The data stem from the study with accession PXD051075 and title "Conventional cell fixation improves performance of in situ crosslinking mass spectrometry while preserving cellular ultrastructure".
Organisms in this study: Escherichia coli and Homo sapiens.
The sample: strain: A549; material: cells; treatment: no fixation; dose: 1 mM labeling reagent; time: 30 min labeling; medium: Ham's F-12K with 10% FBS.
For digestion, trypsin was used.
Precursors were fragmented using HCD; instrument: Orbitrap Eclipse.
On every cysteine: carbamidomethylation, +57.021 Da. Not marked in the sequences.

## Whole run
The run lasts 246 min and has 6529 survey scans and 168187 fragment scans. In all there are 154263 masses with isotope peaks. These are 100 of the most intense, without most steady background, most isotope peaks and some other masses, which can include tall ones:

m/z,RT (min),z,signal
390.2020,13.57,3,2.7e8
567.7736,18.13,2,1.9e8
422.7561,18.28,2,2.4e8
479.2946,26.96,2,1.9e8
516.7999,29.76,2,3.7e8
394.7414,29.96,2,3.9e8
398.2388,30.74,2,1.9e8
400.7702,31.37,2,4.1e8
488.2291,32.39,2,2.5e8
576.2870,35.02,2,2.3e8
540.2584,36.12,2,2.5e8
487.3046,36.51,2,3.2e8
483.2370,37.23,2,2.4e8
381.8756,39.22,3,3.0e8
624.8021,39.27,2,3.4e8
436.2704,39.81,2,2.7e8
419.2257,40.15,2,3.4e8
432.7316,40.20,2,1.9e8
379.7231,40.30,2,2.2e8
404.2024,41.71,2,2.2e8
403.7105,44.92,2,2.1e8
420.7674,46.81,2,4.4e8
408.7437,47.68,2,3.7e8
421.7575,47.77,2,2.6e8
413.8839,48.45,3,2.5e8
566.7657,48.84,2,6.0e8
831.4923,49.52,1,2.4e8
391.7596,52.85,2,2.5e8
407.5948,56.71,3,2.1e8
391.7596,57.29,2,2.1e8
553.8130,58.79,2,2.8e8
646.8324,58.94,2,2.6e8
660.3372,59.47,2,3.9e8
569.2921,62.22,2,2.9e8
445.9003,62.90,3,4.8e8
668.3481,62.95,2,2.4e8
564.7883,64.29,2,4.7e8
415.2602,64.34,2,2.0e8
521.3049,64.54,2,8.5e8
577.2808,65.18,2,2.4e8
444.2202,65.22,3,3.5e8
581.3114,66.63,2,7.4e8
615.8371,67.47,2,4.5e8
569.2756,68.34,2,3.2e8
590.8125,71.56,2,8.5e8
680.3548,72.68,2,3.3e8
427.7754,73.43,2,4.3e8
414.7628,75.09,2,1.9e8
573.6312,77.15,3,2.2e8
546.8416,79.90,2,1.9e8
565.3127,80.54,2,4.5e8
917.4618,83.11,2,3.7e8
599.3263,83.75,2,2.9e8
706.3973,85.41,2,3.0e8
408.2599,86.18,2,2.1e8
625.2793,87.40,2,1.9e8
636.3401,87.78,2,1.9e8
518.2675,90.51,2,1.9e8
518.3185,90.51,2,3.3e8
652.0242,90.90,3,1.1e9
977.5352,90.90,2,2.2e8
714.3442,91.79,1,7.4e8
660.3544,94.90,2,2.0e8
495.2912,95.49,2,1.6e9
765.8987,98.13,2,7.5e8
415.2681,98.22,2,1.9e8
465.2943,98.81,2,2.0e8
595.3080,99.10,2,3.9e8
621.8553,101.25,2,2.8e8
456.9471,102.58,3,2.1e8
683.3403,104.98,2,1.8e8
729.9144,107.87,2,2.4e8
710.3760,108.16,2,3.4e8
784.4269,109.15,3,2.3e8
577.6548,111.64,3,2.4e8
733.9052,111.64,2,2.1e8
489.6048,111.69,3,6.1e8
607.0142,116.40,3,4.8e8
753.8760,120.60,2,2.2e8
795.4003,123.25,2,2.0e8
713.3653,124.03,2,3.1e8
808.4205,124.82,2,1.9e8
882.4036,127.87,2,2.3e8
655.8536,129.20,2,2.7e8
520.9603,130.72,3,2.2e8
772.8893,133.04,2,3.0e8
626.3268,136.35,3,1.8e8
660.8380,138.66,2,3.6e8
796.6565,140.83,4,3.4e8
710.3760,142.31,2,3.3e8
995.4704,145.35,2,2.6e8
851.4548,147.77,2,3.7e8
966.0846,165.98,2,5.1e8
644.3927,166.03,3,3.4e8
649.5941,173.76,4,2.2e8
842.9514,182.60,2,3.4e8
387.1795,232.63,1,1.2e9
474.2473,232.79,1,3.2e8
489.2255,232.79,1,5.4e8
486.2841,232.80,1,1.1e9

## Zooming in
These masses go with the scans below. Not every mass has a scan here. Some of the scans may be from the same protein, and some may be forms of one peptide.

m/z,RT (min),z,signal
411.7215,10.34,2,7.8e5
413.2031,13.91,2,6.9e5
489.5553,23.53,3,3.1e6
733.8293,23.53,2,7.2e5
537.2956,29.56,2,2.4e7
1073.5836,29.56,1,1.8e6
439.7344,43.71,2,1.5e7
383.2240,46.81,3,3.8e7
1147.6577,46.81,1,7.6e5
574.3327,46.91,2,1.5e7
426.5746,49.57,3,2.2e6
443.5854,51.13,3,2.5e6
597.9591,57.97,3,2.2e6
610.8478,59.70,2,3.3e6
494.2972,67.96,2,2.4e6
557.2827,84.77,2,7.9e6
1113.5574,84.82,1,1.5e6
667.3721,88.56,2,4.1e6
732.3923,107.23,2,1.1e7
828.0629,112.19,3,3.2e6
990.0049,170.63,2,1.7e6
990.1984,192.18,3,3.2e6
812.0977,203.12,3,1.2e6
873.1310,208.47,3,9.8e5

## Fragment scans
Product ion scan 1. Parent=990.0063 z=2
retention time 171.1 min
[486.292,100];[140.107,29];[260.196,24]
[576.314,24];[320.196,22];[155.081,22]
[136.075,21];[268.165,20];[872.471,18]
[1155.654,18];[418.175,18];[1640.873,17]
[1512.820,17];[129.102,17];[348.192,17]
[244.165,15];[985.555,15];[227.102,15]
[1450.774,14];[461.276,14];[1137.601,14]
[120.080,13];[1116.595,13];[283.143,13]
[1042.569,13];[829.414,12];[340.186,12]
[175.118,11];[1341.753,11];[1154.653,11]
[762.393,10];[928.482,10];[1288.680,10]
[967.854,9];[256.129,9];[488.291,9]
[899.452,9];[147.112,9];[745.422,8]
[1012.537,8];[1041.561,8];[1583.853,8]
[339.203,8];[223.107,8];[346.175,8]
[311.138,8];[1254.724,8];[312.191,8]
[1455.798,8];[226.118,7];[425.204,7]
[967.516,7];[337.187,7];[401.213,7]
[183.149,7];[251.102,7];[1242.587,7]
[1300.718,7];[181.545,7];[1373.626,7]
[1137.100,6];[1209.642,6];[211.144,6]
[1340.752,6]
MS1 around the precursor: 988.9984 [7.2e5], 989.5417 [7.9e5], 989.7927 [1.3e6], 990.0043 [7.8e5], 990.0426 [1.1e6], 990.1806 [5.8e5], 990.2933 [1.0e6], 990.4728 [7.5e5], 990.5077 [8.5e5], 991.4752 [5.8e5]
Putative IDs:
1. VSSFEEK(prop)MISDAIPELK - toss-up
Marked peaks: 147.11: y1 | 260.20: y2 | 486.29: y4 | 872.47: y8 | 985.56: y9 | 1116.60: y10 | 1300.72: y11 | 129.10: y1-H2O | 256.13: b3-H2O | 340.19: internal-IPE | 120.08: immonium F

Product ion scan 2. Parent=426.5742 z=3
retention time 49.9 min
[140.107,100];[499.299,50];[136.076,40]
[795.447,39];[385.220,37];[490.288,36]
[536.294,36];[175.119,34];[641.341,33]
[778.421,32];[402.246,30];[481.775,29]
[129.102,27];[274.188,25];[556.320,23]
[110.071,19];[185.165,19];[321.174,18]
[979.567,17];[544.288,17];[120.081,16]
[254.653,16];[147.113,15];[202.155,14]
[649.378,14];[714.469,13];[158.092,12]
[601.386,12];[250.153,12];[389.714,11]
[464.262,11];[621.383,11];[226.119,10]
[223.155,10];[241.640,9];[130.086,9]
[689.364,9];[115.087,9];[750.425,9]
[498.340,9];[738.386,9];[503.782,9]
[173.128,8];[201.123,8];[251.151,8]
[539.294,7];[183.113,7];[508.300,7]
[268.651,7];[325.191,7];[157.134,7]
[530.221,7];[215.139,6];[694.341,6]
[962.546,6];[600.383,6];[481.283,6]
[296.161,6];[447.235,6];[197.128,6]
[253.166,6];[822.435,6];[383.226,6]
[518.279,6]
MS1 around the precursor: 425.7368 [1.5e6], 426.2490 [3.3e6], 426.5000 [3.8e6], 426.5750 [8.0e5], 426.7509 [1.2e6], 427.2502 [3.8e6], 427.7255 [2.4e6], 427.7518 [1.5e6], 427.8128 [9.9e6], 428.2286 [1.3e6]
Putative IDs:
1. ASIK(prop)KGEDFVK - long shot
Marked peaks: 147.11: y1 | 197.13: y3 2+ | 694.34: y6 | 822.44: y7 | 503.78: y8 2+ | 129.10: y1-H2O | 130.09: y1-NH3 | 120.08: immonium F

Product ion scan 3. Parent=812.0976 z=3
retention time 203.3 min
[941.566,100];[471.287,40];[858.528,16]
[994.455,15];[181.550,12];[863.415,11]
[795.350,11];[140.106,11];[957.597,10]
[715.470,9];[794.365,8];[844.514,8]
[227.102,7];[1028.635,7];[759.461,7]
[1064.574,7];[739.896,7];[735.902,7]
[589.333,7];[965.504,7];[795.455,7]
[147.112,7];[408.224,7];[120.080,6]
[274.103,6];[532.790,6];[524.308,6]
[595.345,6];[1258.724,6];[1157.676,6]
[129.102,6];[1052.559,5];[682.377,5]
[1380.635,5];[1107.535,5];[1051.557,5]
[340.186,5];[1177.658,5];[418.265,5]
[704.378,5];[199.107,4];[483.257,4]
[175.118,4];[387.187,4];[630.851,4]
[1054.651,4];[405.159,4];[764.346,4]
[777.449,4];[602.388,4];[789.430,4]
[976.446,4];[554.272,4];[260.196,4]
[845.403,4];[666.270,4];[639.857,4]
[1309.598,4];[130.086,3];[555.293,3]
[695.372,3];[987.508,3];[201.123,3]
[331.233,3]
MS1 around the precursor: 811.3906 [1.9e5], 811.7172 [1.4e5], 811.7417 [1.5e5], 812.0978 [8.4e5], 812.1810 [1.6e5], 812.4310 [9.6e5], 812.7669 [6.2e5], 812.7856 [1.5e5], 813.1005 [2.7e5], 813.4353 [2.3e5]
Putative IDs:
1. VSSFEEK(prop)MISDAIPELK(prop)ASIK - likely
Marked peaks: 147.11: y1 | 260.20: y2 | 418.27: y4 | 602.39: y5 | 715.47: y6 | 844.51: y7 | 941.57: y8 | 471.29: y8 2+ | 1054.65: y9 | 863.42: b7 | 994.46: b8 | 1107.54: b9 | 554.27: b9 2+ | 1309.60: b11 | 1380.64: b12 | 129.10: y1-H2O | 130.09: y1-NH3 | 201.12: y4-NH3 2+ | 845.40: b7-H2O | 976.45: b8-H2O | 199.11: internal-PE-CO | 227.10: internal-PE | 274.10: internal-SDA | 340.19: internal-IPE | 387.19: internal-ISDA | 524.31: internal-PELK(prop) | 595.35: internal-PELK(prop)A | 682.38: internal-PELK(prop)AS | 120.08: immonium F

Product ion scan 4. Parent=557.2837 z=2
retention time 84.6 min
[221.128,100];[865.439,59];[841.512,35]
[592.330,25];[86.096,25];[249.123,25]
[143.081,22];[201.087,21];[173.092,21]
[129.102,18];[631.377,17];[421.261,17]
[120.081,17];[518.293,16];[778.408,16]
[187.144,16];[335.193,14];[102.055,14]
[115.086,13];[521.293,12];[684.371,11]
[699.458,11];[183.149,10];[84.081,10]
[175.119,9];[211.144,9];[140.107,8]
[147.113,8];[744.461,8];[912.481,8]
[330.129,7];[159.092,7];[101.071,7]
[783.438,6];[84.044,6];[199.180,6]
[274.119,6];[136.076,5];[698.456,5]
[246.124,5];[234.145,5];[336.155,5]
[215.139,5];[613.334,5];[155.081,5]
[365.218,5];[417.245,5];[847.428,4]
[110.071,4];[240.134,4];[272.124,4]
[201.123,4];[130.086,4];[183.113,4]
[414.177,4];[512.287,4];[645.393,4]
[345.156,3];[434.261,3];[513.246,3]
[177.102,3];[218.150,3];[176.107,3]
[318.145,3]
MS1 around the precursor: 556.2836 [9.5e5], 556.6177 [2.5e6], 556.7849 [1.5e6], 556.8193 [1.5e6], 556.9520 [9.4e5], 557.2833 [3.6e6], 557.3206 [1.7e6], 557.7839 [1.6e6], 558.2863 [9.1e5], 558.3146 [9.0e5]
Putative IDs:
1. TFSWASVTSK - near certain
Marked peaks: 147.11: y1 | 234.15: y2 | 335.19: y3 | 434.26: y4 | 521.29: y5 | 592.33: y6 | 778.41: y7 | 865.44: y8 | 249.12: b2 | 336.16: b3 | 129.10: y1-H2O | 130.09: y1-NH3 | 847.43: y8-H2O | 318.15: b3-H2O | 221.13: a2 | 183.11: internal-VT-H2O | 201.12: internal-VT | 246.12: internal-SW-CO | 274.12: internal-SW | 345.16: internal-SWA | 84.08: immonium K-NH3 | 120.08: immonium F | 159.09: immonium W
Likely interfering peptide: AEEVATFFAK/2 at m/z 556.78, with 201.09: b2 | 218.15: y2 | 330.13: b3 | 365.22: y3 | 512.29: y4 | 613.33: y5 | 684.37: y6 | 783.44: y7 | 912.48: y8

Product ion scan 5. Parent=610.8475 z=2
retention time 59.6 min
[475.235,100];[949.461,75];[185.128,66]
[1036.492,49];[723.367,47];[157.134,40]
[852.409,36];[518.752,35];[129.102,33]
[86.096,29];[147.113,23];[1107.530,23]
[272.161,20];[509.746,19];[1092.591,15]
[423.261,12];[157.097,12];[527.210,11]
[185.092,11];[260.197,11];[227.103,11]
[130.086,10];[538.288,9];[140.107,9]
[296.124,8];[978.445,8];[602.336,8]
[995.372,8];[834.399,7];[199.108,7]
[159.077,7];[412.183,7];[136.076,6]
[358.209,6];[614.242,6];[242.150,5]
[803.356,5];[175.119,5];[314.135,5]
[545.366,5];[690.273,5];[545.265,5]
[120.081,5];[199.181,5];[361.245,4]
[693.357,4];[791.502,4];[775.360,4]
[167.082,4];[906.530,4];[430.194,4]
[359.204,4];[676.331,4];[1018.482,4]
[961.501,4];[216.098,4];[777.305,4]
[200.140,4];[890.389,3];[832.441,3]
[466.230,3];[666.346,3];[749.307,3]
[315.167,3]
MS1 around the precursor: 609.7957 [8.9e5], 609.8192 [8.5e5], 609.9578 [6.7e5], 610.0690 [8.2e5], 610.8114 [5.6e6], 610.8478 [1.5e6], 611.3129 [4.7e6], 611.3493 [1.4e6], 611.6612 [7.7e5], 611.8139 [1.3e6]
Putative IDs:
1. KGEDFVK(prop)TLK - likely
Marked peaks: 147.11: y1 | 260.20: y2 | 361.25: y3 | 545.37: y4 | 791.50: y6 | 906.53: y7 | 1092.59: y9 | 315.17: b3 | 430.19: b4 | 676.33: b6 | 961.50: b8 | 129.10: y1-H2O | 130.09: y1-NH3 | 538.29: y9-NH3 2+ | 412.18: b4-H2O | 602.34: precursor-NH3 2+ | 86.10: immonium L/I | 120.08: immonium F

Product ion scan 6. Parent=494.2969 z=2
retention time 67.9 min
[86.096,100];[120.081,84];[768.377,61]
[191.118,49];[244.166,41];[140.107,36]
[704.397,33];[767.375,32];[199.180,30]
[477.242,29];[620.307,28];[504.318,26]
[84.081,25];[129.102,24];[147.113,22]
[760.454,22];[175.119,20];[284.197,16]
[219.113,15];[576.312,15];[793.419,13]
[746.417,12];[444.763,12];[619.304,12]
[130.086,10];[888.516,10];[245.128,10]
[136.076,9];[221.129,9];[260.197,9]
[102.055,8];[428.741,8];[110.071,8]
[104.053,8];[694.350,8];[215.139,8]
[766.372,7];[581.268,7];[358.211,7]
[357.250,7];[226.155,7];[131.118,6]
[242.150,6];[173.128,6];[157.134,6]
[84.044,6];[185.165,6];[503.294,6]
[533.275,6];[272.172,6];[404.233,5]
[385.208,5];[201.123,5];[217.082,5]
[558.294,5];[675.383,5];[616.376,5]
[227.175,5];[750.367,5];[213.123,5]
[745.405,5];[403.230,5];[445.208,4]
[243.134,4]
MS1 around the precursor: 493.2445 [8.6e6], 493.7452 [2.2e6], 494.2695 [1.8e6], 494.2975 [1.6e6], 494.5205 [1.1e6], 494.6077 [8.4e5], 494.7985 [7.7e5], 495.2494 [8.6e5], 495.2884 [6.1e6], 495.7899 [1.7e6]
Putative IDs:
1. VK(prop)AEPFIK - very likely
Marked peaks: 147.11: y1 | 260.20: y2 | 504.32: y4 | 704.40: y6 | 888.52: y7 | 444.76: y7 2+ | 284.20: b2 | 129.10: y1-H2O | 130.09: y1-NH3 | 358.21: internal-PFI | 385.21: internal-K(prop)AE | 445.21: internal-AEPF | 84.04: immonium E-H2O | 84.08: immonium K-NH3 | 86.10: immonium L/I | 102.06: immonium E | 120.08: immonium F

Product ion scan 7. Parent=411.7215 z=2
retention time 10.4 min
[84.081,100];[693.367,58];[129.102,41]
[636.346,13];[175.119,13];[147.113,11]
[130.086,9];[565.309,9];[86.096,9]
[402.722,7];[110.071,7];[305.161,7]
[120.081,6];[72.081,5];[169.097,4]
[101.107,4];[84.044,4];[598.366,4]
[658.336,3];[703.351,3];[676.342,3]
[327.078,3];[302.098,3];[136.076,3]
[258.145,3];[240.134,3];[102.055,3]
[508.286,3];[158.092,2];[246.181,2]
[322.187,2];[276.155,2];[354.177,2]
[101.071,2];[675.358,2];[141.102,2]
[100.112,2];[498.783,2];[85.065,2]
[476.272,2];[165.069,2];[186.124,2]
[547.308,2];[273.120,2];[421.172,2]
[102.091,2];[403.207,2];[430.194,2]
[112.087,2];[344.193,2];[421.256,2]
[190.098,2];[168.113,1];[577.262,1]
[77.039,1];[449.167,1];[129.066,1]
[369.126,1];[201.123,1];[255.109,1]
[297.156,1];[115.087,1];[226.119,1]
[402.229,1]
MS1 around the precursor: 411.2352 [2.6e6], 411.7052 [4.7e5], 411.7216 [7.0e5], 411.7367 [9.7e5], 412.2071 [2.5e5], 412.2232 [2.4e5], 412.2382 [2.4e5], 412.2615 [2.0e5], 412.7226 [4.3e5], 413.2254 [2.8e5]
Putative IDs:
1. KGEDFVK - near certain
Marked peaks: 147.11: y1 | 246.18: y2 | 186.12: b2 | 430.19: b4 | 577.26: b5 | 129.10: y1-H2O | 130.09: y1-NH3 | 168.11: b2-H2O | 169.10: b2-NH3 | 297.16: b3-H2O | 101.11: a1 | 403.21: precursor-NH3 2+ | 72.08: immonium V | 84.04: immonium E-H2O | 84.08: immonium K-NH3 | 102.06: immonium E | 120.08: immonium F
Likely interfering peptide: KGAGSVFR/2 at m/z 411.23, with 175.12: y1 | 322.19: y2 | 421.26: y3 | 508.29: y4 | 565.31: y5 | 636.35: y6 | 693.37: y7

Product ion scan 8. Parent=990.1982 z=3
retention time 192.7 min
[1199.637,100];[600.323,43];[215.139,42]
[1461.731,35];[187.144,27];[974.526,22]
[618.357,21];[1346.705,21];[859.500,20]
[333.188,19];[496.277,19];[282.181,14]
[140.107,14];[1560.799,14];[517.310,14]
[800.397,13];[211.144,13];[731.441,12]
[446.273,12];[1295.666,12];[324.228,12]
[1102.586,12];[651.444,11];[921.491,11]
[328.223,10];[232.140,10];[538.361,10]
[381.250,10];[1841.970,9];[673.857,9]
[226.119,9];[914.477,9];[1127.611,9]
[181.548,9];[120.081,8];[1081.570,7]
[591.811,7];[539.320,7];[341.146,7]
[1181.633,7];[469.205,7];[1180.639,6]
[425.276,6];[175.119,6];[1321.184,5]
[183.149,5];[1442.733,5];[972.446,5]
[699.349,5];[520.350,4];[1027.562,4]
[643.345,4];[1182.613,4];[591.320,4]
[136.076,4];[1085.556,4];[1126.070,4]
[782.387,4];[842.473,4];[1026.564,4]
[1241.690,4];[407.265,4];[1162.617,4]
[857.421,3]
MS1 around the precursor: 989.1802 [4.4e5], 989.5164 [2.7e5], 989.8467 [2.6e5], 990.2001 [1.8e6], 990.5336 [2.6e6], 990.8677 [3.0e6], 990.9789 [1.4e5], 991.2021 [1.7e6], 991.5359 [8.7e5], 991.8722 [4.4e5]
Putative IDs:
1. TIIPLISQCTPK(prop)VDFPQDQLTALTGR - very likely
Marked peaks: 175.12: y1 | 232.14: y2 | 333.19: y3 | 446.27: y4 | 517.31: y5 | 618.36: y6 | 731.44: y7 | 859.50: y8 | 974.53: y9 | 1102.59: y10 | 1199.64: y11 | 600.32: y11 2+ | 1346.71: y12 | 673.86: y12 2+ | 1461.73: y13 | 1560.80: y14 | 1841.97: y16 | 921.49: y16 2+ | 1321.18: y23 2+ | 215.14: b2 | 328.22: b3 | 425.28: b4 | 538.36: b5 | 651.44: b6 | 1026.56: b9 | 1127.61: b10 | 842.47: y8-NH3 | 1085.56: y10-NH3 | 1181.63: y11-H2O | 1182.61: y11-NH3 | 591.32: y11-H2O 2+ | 591.81: y11-NH3 2+ | 407.27: b4-H2O | 520.35: b5-H2O | 187.14: a2 | 183.15: internal-IP-CO | 211.14: internal-IP | 226.12: internal-PQ | 282.18: internal-PK(prop) | 324.23: internal-IIP | 341.15: internal-PQD | 381.25: internal-PK(prop)V | 469.21: internal-PQDQ | 496.28: internal-PK(prop)VD | 539.32: internal-PLISQ | 643.35: internal-PK(prop)VDF | 699.35: internal-PLISQC | 120.08: immonium F | 1027.56: b9 iso1

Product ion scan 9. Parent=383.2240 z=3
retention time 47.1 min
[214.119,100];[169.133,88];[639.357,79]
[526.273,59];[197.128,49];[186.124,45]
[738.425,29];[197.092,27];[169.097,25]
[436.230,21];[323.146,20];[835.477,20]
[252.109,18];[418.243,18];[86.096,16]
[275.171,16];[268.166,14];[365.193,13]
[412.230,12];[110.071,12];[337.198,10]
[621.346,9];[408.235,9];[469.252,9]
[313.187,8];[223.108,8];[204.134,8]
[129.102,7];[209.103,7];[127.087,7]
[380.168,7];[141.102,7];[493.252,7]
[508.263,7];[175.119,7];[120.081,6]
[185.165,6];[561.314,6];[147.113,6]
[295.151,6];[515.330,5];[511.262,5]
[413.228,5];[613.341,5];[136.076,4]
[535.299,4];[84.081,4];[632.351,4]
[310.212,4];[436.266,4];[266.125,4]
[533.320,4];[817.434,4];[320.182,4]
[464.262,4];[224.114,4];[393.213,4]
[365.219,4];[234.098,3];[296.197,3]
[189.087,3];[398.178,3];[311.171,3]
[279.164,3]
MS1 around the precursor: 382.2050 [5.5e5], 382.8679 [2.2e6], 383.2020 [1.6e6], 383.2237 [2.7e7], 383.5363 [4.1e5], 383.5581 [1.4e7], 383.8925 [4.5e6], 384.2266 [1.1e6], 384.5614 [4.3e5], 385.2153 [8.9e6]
Putative IDs:
1. VNVPVIGGHAGK - near certain
Marked peaks: 147.11: y1 | 204.13: y2 | 275.17: y3 | 412.23: y4 | 469.25: y5 | 526.27: y6 | 639.36: y7 | 320.18: y7 2+ | 738.43: y8 | 835.48: y9 | 418.24: y9 2+ | 279.16: y9 3+ | 214.12: b2 | 313.19: b3 | 129.10: y1-H2O | 197.09: b2-NH3 | 393.21: b4-NH3 | 186.12: a2 | 169.13: internal-VP-CO | 197.13: internal-VP | 209.10: internal-HA | 252.11: internal-GGH | 266.13: internal-GHA | 296.20: internal-VPV | 310.21: internal-PVI | 311.17: internal-NVP | 323.15: internal-GGHA | 365.19: internal-IGGH | 561.31: internal-PVIGGH | 84.08: immonium K-NH3 | 86.10: immonium L/I | 110.07: immonium H

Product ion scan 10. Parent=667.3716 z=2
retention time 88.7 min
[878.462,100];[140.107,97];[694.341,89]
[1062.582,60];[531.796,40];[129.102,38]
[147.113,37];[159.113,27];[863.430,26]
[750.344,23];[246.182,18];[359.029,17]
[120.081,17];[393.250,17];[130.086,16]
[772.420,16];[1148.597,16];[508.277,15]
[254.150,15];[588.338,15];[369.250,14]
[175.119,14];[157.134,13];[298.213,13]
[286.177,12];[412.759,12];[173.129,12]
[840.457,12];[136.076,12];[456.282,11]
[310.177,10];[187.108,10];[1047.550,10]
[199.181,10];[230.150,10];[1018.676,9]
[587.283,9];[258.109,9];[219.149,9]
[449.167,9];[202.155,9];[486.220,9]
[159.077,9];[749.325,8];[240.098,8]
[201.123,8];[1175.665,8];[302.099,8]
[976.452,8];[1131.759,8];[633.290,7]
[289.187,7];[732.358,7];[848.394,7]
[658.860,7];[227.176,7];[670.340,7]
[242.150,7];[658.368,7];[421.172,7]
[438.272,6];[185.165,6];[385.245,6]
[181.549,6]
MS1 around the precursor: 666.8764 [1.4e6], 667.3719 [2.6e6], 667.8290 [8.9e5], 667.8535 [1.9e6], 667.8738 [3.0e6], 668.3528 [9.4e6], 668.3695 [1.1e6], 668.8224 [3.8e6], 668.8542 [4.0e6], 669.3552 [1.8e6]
Putative IDs:
1. ASIK(prop)K(prop)GEDFVK - very likely
Marked peaks: 147.11: y1 | 246.18: y2 | 393.25: y3 | 508.28: y4 | 694.34: y6 | 878.46: y7 | 1062.58: y8 | 531.80: y8 2+ | 1175.67: y9 | 588.34: y9 2+ | 159.08: b2 | 456.28: b4 | 129.10: y1-H2O | 130.09: y1-NH3 | 254.15: b3-H2O | 438.27: b4-H2O | 658.37: precursor-H2O 2+ | 658.86: precursor-NH3 2+ | 173.13: internal-SI-CO | 201.12: internal-SI | 242.15: internal-K(prop)G | 298.21: internal-IK(prop) | 302.10: internal-GED | 369.25: internal-K(prop)K(prop) | 385.25: internal-SIK(prop) | 449.17: internal-GEDF | 486.22: internal-K(prop)GED | 120.08: immonium F

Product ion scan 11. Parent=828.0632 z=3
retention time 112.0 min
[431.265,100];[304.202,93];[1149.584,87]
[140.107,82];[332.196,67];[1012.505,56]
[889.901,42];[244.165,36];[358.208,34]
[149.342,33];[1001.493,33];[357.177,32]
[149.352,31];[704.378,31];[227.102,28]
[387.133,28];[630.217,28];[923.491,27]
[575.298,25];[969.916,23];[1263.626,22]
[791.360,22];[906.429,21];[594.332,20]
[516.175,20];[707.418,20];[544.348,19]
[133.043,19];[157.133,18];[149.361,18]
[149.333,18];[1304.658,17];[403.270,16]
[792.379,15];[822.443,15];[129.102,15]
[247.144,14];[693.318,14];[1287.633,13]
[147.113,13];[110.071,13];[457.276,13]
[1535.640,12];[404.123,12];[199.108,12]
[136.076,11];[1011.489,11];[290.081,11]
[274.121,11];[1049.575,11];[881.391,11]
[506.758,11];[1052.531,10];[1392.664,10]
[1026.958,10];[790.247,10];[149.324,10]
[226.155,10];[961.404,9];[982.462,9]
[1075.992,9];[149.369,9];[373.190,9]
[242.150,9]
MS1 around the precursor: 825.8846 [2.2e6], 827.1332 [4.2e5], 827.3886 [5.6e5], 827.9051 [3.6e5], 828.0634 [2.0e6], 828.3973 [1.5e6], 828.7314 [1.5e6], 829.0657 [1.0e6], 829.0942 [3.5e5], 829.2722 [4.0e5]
Putative IDs:
1. K(prop)FVLCPECENPETDLHVNPK - very likely
Marked peaks: 147.11: y1 | 244.17: y2 | 358.21: y3 | 457.28: y4 | 594.33: y5 | 707.42: y6 | 822.44: y7 | 923.49: y8 | 1052.53: y9 | 1149.58: y10 | 575.30: y10 2+ | 1263.63: y11 | 1392.66: y12 | 889.90: y15 2+ | 969.92: y16 2+ | 1075.99: y18 2+ | 332.20: b2 | 431.27: b3 | 544.35: b4 | 704.38: b5 | 129.10: y1-H2O | 226.16: y2-H2O | 881.39: y15-NH3 2+ | 961.40: y16-NH3 2+ | 157.13: a1 | 304.20: a2 | 403.27: a3 | 199.11: internal-PE-CO | 227.10: internal-PE | 247.14: internal-FV | 274.12: internal-LC | 290.08: internal-EC | 373.19: internal-VLC | 387.13: internal-CPE | 404.12: internal-CEN | 516.18: internal-PECE | 630.22: internal-PECEN | 693.32: internal-PETDLH | 110.07: immonium H | 133.04: immonium C(cam)

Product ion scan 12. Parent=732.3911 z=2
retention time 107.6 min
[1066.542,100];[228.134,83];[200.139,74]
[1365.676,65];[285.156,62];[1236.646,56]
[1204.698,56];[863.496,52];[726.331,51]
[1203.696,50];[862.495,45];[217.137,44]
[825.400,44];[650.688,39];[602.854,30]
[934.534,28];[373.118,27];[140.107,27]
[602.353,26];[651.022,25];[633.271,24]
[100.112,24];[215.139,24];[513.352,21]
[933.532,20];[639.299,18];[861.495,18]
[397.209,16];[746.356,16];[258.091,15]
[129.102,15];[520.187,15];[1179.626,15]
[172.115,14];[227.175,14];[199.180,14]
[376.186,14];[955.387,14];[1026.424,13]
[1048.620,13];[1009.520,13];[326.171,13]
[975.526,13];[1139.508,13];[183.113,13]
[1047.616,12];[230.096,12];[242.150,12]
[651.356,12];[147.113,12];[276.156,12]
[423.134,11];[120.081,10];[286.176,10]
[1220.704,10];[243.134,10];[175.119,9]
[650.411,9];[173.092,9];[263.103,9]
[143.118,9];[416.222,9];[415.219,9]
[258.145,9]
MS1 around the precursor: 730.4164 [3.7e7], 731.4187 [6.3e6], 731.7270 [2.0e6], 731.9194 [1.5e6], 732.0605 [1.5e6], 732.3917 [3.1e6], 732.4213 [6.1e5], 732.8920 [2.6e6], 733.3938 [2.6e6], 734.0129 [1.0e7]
Putative IDs:
1. NLGIGK(prop)VSSFEEK - very likely
Marked peaks: 147.11: y1 | 276.16: y2 | 639.30: y5 | 726.33: y6 | 825.40: y7 | 1009.52: y8 | 1066.54: y9 | 1179.63: y10 | 1236.65: y11 | 228.13: b2 | 285.16: b3 | 129.10: y1-H2O | 258.15: y2-H2O | 200.14: a2 | 120.08: immonium F

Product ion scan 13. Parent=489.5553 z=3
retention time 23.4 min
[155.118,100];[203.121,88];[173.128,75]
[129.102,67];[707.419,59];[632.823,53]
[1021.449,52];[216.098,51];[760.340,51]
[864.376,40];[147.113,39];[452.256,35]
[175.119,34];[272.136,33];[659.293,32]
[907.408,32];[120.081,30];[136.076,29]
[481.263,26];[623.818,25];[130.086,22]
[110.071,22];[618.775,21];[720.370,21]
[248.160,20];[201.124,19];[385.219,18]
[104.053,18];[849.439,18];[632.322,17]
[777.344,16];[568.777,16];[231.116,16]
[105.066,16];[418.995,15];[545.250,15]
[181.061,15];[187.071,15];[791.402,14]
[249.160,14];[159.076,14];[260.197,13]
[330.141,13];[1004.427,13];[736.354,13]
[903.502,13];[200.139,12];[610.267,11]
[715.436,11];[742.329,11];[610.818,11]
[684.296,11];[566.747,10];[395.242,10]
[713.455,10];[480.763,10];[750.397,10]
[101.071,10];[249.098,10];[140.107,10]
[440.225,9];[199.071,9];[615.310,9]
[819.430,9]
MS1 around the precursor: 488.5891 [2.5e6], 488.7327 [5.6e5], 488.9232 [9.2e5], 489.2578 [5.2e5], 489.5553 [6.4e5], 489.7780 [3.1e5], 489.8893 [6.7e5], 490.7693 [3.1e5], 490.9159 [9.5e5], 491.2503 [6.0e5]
Putative IDs:
1. VMSQNFTNCHTK - near certain
Marked peaks: 147.11: y1 | 248.16: y2 | 385.22: y3 | 545.25: y4 | 659.29: y5 | 760.34: y6 | 907.41: y7 | 1021.45: y8 | 618.78: y10 2+ | 684.30: y11 2+ | 231.12: b2 | 129.10: y1-H2O | 130.09: y1-NH3 | 742.33: y6-H2O | 1004.43: y8-NH3 | 566.75: y9-NH3 2+ | 610.27: y10-NH3 2+ | 203.12: a2 | 330.14: internal-SQN | 101.07: immonium Q | 104.05: immonium M | 110.07: immonium H | 120.08: immonium F

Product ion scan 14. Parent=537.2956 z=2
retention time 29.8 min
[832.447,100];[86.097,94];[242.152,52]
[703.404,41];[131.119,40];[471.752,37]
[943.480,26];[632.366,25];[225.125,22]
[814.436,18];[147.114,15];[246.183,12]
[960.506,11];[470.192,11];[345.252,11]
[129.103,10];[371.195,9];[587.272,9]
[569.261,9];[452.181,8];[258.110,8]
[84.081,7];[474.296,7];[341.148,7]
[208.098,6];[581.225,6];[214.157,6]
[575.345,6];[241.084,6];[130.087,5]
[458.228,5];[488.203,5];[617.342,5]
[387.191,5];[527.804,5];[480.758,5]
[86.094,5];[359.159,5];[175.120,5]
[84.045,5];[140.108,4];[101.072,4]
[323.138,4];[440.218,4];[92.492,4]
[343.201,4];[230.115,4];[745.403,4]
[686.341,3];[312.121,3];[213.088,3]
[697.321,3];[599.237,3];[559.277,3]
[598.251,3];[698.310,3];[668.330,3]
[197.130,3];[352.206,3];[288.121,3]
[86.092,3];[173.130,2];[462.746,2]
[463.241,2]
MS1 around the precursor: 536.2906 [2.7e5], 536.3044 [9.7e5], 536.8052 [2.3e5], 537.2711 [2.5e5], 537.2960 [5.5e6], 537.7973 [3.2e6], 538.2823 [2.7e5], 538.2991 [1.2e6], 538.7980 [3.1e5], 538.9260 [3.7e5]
Putative IDs:
1. IQEAGTEVVK - near certain
Marked peaks: 147.11: y1 | 246.18: y2 | 345.25: y3 | 474.30: y4 | 575.35: y5 | 632.37: y6 | 703.40: y7 | 352.21: y7 2+ | 832.45: y8 | 960.51: y9 | 480.76: y9 2+ | 242.15: b2 | 371.20: b3 | 129.10: y1-H2O | 130.09: y1-NH3 | 814.44: y8-H2O | 943.48: y9-NH3 | 471.75: y9-H2O 2+ | 225.13: b2-NH3 | 214.16: a2 | 343.20: a3 | 230.12: internal-AGT | 258.11: internal-QE | 288.12: internal-GTE | 359.16: internal-EAGT | 387.19: internal-GTEV | 84.05: immonium E-H2O | 84.08: immonium K-NH3 | 86.10: immonium L/I | 101.07: immonium Q

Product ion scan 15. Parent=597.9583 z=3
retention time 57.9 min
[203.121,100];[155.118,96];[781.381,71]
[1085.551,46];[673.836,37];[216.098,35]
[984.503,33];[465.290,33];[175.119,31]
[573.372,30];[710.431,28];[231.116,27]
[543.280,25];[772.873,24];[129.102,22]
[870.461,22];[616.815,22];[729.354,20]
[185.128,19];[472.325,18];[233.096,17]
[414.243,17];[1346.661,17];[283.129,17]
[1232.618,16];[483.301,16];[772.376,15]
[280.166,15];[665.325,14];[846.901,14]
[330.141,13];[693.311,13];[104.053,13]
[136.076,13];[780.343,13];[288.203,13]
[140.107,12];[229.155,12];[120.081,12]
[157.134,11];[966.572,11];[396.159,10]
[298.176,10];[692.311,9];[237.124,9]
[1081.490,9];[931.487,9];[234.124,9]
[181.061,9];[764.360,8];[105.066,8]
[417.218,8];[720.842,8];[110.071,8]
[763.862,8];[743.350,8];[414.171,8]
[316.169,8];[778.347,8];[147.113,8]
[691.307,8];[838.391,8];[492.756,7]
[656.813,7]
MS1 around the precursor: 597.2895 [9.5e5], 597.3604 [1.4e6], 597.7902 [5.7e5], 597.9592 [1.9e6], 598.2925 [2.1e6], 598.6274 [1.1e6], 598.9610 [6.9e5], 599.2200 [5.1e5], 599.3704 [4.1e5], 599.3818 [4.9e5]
Against scan 13, this peptide measures about 325.21 Da heavier. The peaks in common include that scan's b2. Shifted by that mass: that scan's y1 to 472.33 (y3 here), y2 to 573.37 (y4 here), y3 to 710.43 (y5 here), y4 to 870.46 (y6 here), y5 to 984.50 (y7 here).
Putative IDs:
1. VMSQNFTNCHTK(prop)IR - very likely
Marked peaks: 175.12: y1 | 288.20: y2 | 472.33: y3 | 573.37: y4 | 710.43: y5 | 870.46: y6 | 984.50: y7 | 492.76: y7 2+ | 1085.55: y8 | 543.28: y8 2+ | 1232.62: y9 | 616.82: y9 2+ | 1346.66: y10 | 673.84: y10 2+ | 781.38: y12 2+ | 846.90: y13 2+ | 231.12: b2 | 665.33: y10-NH3 2+ | 729.35: y11-NH3 2+ | 772.38: y12-H2O 2+ | 772.87: y12-NH3 2+ | 838.39: y13-NH3 2+ | 203.12: a2 | 216.10: internal-SQ | 330.14: internal-SQN | 104.05: immonium M | 110.07: immonium H | 120.08: immonium F

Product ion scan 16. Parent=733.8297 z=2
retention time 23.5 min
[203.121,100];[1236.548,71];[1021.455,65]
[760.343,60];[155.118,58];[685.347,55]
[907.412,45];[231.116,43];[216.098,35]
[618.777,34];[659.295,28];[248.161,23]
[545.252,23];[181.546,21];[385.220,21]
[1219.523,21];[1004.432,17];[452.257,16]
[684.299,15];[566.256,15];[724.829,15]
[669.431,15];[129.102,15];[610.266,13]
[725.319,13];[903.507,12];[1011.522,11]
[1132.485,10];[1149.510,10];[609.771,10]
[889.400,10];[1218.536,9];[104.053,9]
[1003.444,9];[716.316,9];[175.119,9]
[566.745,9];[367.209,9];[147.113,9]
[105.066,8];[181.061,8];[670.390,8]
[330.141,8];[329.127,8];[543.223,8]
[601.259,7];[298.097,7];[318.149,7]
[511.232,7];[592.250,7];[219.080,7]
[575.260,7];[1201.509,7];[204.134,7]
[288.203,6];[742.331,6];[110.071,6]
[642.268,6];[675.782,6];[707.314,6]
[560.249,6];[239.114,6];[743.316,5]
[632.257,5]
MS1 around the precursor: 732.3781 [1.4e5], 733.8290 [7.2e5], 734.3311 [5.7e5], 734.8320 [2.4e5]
The same neutral mass as scan 13, at another charge and at about the same time. The peaks in common include scan 13's y3, y4, y5, y6, y7, y8, y10 2+ and y11 2+.
Putative IDs:
1. VMSQNFTNCHTK - near certain
Marked peaks: 147.11: y1 | 248.16: y2 | 385.22: y3 | 545.25: y4 | 659.30: y5 | 760.34: y6 | 907.41: y7 | 1021.46: y8 | 511.23: y8 2+ | 1149.51: y9 | 575.26: y9 2+ | 1236.55: y10 | 618.78: y10 2+ | 684.30: y11 2+ | 231.12: b2 | 318.15: b3 | 560.25: b5 | 707.31: b6 | 129.10: y1-H2O | 367.21: y3-H2O | 642.27: y5-NH3 | 742.33: y6-H2O | 743.32: y6-NH3 | 889.40: y7-H2O | 1003.44: y8-H2O | 1004.43: y8-NH3 | 1132.49: y9-NH3 | 566.26: y9-H2O 2+ | 566.75: y9-NH3 2+ | 1218.54: y10-H2O | 1219.52: y10-NH3 | 609.77: y10-H2O 2+ | 610.27: y10-NH3 2+ | 675.78: y11-NH3 2+ | 543.22: b5-NH3 | 203.12: a2 | 724.83: precursor-H2O 2+ | 725.32: precursor-NH3 2+ | 216.10: internal-SQ | 219.08: internal-MS | 239.11: internal-HT | 298.10: internal-CH | 330.14: internal-SQN | 104.05: immonium M | 110.07: immonium H

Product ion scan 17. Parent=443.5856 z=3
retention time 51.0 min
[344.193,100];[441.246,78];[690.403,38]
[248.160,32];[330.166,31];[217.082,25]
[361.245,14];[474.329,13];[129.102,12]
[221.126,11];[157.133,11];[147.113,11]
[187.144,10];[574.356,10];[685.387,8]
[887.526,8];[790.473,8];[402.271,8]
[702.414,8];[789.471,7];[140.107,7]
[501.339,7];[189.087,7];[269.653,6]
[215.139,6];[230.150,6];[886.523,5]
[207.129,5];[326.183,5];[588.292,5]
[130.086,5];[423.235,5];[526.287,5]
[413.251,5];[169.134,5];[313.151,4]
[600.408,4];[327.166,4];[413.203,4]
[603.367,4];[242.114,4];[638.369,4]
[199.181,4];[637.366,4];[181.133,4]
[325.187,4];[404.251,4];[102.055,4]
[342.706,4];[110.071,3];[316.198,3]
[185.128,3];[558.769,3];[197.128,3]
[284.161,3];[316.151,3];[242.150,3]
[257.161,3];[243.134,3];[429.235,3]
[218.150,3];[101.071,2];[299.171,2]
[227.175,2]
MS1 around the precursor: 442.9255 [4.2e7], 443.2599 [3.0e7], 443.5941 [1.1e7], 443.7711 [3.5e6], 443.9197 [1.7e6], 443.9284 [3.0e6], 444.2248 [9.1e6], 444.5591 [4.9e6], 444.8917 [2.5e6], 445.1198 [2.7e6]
Putative IDs:
1. IQEAGTEVVK(prop)AK - toss-up
Marked peaks: 147.11: y1 | 218.15: y2 | 402.27: y3 | 501.34: y4 | 600.41: y5 | 887.53: y8 | 242.15: b2 | 129.10: y1-H2O | 130.09: y1-NH3 | 101.07: immonium Q | 102.06: immonium E

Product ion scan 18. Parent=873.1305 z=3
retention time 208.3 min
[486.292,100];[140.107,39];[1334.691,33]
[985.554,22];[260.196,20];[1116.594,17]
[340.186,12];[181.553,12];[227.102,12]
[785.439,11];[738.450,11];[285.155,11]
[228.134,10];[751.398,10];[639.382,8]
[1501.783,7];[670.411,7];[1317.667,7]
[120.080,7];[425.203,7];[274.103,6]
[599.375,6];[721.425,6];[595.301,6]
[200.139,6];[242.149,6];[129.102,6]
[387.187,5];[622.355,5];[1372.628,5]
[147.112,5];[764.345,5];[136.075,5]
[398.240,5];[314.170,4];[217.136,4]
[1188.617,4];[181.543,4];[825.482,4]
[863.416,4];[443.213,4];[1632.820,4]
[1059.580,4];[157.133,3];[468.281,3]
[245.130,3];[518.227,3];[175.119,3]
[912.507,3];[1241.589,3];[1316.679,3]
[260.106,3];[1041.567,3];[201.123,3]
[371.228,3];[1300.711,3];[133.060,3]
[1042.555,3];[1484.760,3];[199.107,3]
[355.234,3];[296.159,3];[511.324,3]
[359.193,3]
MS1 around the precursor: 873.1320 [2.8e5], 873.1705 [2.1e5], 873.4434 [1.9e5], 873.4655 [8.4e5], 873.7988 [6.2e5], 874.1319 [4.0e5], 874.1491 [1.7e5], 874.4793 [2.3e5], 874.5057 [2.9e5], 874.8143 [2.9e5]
Relative to scan 12, this peptide measures about 1153.60 Da heavier. The peaks in common include scan 12's b2, b3 and y1.
Putative IDs:
1. NLGIGK(prop)VSSFEEK(prop)MISDAIPELK - likely
Marked peaks: 147.11: y1 | 260.20: y2 | 486.29: y4 | 599.38: y5 | 670.41: y6 | 785.44: y7 | 985.55: y9 | 1116.59: y10 | 1300.71: y11 | 228.13: b2 | 285.16: b3 | 398.24: b4 | 639.38: b6 | 738.45: b7 | 825.48: b8 | 912.51: b9 | 1059.58: b10 | 1188.62: b11 | 1317.67: b12 | 1501.78: b13 | 751.40: b13 2+ | 1632.82: b14 | 129.10: y1-H2O | 371.23: y3-H2O | 468.28: y4-H2O | 622.36: b6-NH3 | 721.43: b7-NH3 | 1041.57: b10-H2O | 1042.56: b10-NH3 | 1484.76: b13-NH3 | 200.14: a2 | 199.11: internal-PE-CO | 201.12: internal-IS | 217.14: internal-MI-CO | 227.10: internal-PE | 242.15: internal-GK(prop) | 245.13: internal-MI | 274.10: internal-SDA | 296.16: internal-EK(prop)-H2O | 314.17: internal-EK(prop) | 340.19: internal-IPE | 355.23: internal-IGK(prop) | 387.19: internal-ISDA | 425.20: internal-EEK(prop)-H2O | 443.21: internal-EEK(prop) | 120.08: immonium F

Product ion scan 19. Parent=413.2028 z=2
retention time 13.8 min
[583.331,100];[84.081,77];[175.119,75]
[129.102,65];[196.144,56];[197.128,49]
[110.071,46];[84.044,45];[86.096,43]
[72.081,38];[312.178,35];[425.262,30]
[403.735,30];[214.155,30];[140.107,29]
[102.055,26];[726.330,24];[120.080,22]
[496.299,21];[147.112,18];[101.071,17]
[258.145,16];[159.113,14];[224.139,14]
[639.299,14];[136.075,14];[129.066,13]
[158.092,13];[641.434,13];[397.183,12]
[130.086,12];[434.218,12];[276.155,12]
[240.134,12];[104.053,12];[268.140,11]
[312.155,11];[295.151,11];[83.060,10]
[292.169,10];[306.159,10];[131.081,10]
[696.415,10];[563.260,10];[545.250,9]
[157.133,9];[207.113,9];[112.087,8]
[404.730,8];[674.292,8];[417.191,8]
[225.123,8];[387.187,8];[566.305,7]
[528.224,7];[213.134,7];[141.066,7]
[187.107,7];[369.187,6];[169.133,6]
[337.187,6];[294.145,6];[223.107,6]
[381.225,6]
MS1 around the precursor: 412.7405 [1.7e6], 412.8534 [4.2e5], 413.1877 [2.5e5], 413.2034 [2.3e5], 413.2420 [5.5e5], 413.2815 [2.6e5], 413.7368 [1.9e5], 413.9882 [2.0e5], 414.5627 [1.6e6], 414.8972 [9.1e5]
Compared with scan 12, the neutral mass is about 638.38 Da lighter. The peaks in common include scan 12's y1, y2, y5 and y6.
Putative IDs:
1. VSSFEEK - very likely
Marked peaks: 147.11: y1 | 276.16: y2 | 639.30: y5 | 726.33: y6 | 187.11: b2 | 129.10: y1-H2O | 130.09: y1-NH3 | 258.15: y2-H2O | 387.19: y3-H2O | 159.11: a2 | 72.08: immonium V | 84.04: immonium E-H2O | 84.08: immonium K-NH3 | 102.06: immonium E | 120.08: immonium F
Likely interfering peptide: QREMEEQMR/3 at m/z 412.85, with 175.12: y1 | 306.16: y2 | 434.22: y3 | 545.25: b4 | 563.26: y4 | 674.29: b5

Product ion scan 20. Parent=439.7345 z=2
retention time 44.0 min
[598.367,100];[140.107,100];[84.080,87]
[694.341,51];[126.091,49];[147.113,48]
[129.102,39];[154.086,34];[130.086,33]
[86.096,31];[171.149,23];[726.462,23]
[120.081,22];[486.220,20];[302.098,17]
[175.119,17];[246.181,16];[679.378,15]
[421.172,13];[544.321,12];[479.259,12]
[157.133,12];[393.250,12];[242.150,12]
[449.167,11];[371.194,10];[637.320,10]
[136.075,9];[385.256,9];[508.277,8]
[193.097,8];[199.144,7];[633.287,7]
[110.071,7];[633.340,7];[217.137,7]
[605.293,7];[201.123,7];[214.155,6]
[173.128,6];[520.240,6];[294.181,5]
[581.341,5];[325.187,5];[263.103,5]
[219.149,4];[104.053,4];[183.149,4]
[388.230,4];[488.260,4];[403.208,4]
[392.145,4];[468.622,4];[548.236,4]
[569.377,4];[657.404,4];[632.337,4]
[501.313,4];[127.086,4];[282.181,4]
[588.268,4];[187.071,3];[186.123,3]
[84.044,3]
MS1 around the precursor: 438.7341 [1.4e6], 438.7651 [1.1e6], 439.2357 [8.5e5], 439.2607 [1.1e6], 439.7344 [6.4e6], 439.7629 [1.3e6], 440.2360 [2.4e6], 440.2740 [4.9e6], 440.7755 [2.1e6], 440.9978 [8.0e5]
Relative to scan 7, this peptide measures about 56.03 Da heavier. Recurring here: that scan's y1 and y2. Moved by the same mass: scan 7's b2 to 242.15, b4 to 486.22, b5 to 633.29.
Putative IDs:
1. K(prop)GEDFVK - likely
2. (prop)-KGEDFVK - long shot
Marked peaks (top candidate): 147.11: y1 | 246.18: y2 | 393.25: y3 | 508.28: y4 | 637.32: y5 | 694.34: y6 | 242.15: b2 | 371.19: b3 | 486.22: b4 | 633.29: b5 | 129.10: y1-H2O | 130.09: y1-NH3 | 157.13: a1 | 214.16: a2 | 605.29: a5 | 302.10: internal-GED | 392.15: internal-EDF | 449.17: internal-GEDF | 84.04: immonium E-H2O | 84.08: immonium K-NH3 | 120.08: immonium F

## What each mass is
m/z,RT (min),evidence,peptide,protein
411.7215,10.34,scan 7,KGEDFVK,MDH2
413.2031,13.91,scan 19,VSSFEEK,MDH2
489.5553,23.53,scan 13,VMSQNFTNCHTK,G3BP1
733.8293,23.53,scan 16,VMSQNFTNCHTK,G3BP1
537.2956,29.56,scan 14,IQEAGTEVVK,MDH2
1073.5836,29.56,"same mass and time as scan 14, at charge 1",IQEAGTEVVK,MDH2
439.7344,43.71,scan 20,K(prop)GEDFVK (site uncertain),MDH2
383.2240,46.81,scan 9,VNVPVIGGHAGK,MDH2
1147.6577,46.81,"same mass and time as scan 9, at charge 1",VNVPVIGGHAGK,MDH2
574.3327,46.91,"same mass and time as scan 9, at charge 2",VNVPVIGGHAGK,MDH2
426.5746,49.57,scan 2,ASIK(prop)KGEDFVK (only a guess),"MDH2, if the peptide is right"
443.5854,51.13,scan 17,IQEAGTEVVK(prop)AK (only a guess),"MDH2, if the peptide is right"
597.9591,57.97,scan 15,VMSQNFTNCHTK(prop)IR,G3BP1
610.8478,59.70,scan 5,KGEDFVK(prop)TLK (uncertain),"MDH2, if the peptide is right"
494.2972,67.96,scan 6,VK(prop)AEPFIK,EIF5
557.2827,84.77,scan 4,TFSWASVTSK,G3BP1
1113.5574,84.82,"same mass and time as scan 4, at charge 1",TFSWASVTSK,G3BP1
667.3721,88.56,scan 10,ASIK(prop)K(prop)GEDFVK,MDH2
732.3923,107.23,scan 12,NLGIGK(prop)VSSFEEK,MDH2
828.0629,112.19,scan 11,K(prop)FVLCPECENPETDLHVNPK,EIF5
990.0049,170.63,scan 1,VSSFEEK(prop)MISDAIPELK (only a guess),"MDH2, if the peptide is right"
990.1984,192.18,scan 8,TIIPLISQCTPK(prop)VDFPQDQLTALTGR,MDH2
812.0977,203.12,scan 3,VSSFEEK(prop)MISDAIPELK(prop)ASIK (uncertain),"MDH2, if the peptide is right"
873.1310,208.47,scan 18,NLGIGK(prop)VSSFEEK(prop)MISDAIPELK (uncertain),"MDH2, if the peptide is right"

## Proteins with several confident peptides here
- Scans 4, 13, 15 and 16: 3 peptides of Ras GTPase-activating protein-binding protein 1 (G3BP1, Q13283). These scans cover residues 65-78 and 248-257 of its 466 residues.
- Scans 6 and 11: 2 peptides of Eukaryotic translation initiation factor 5 (EIF5, P55010). These scans cover residues 95-114 and 373-380 of its 431 residues.
- Scans 7, 8, 9, 10, 12, 14, 19 and 20: 7 peptides of Malate dehydrogenase, mitochondrial (MDH2, P40926). These scans cover residues 192-239, 302-314 and 325-335 of its 338 residues. Scans 1, 2, 3, 5, 17 and 18 may belong here too.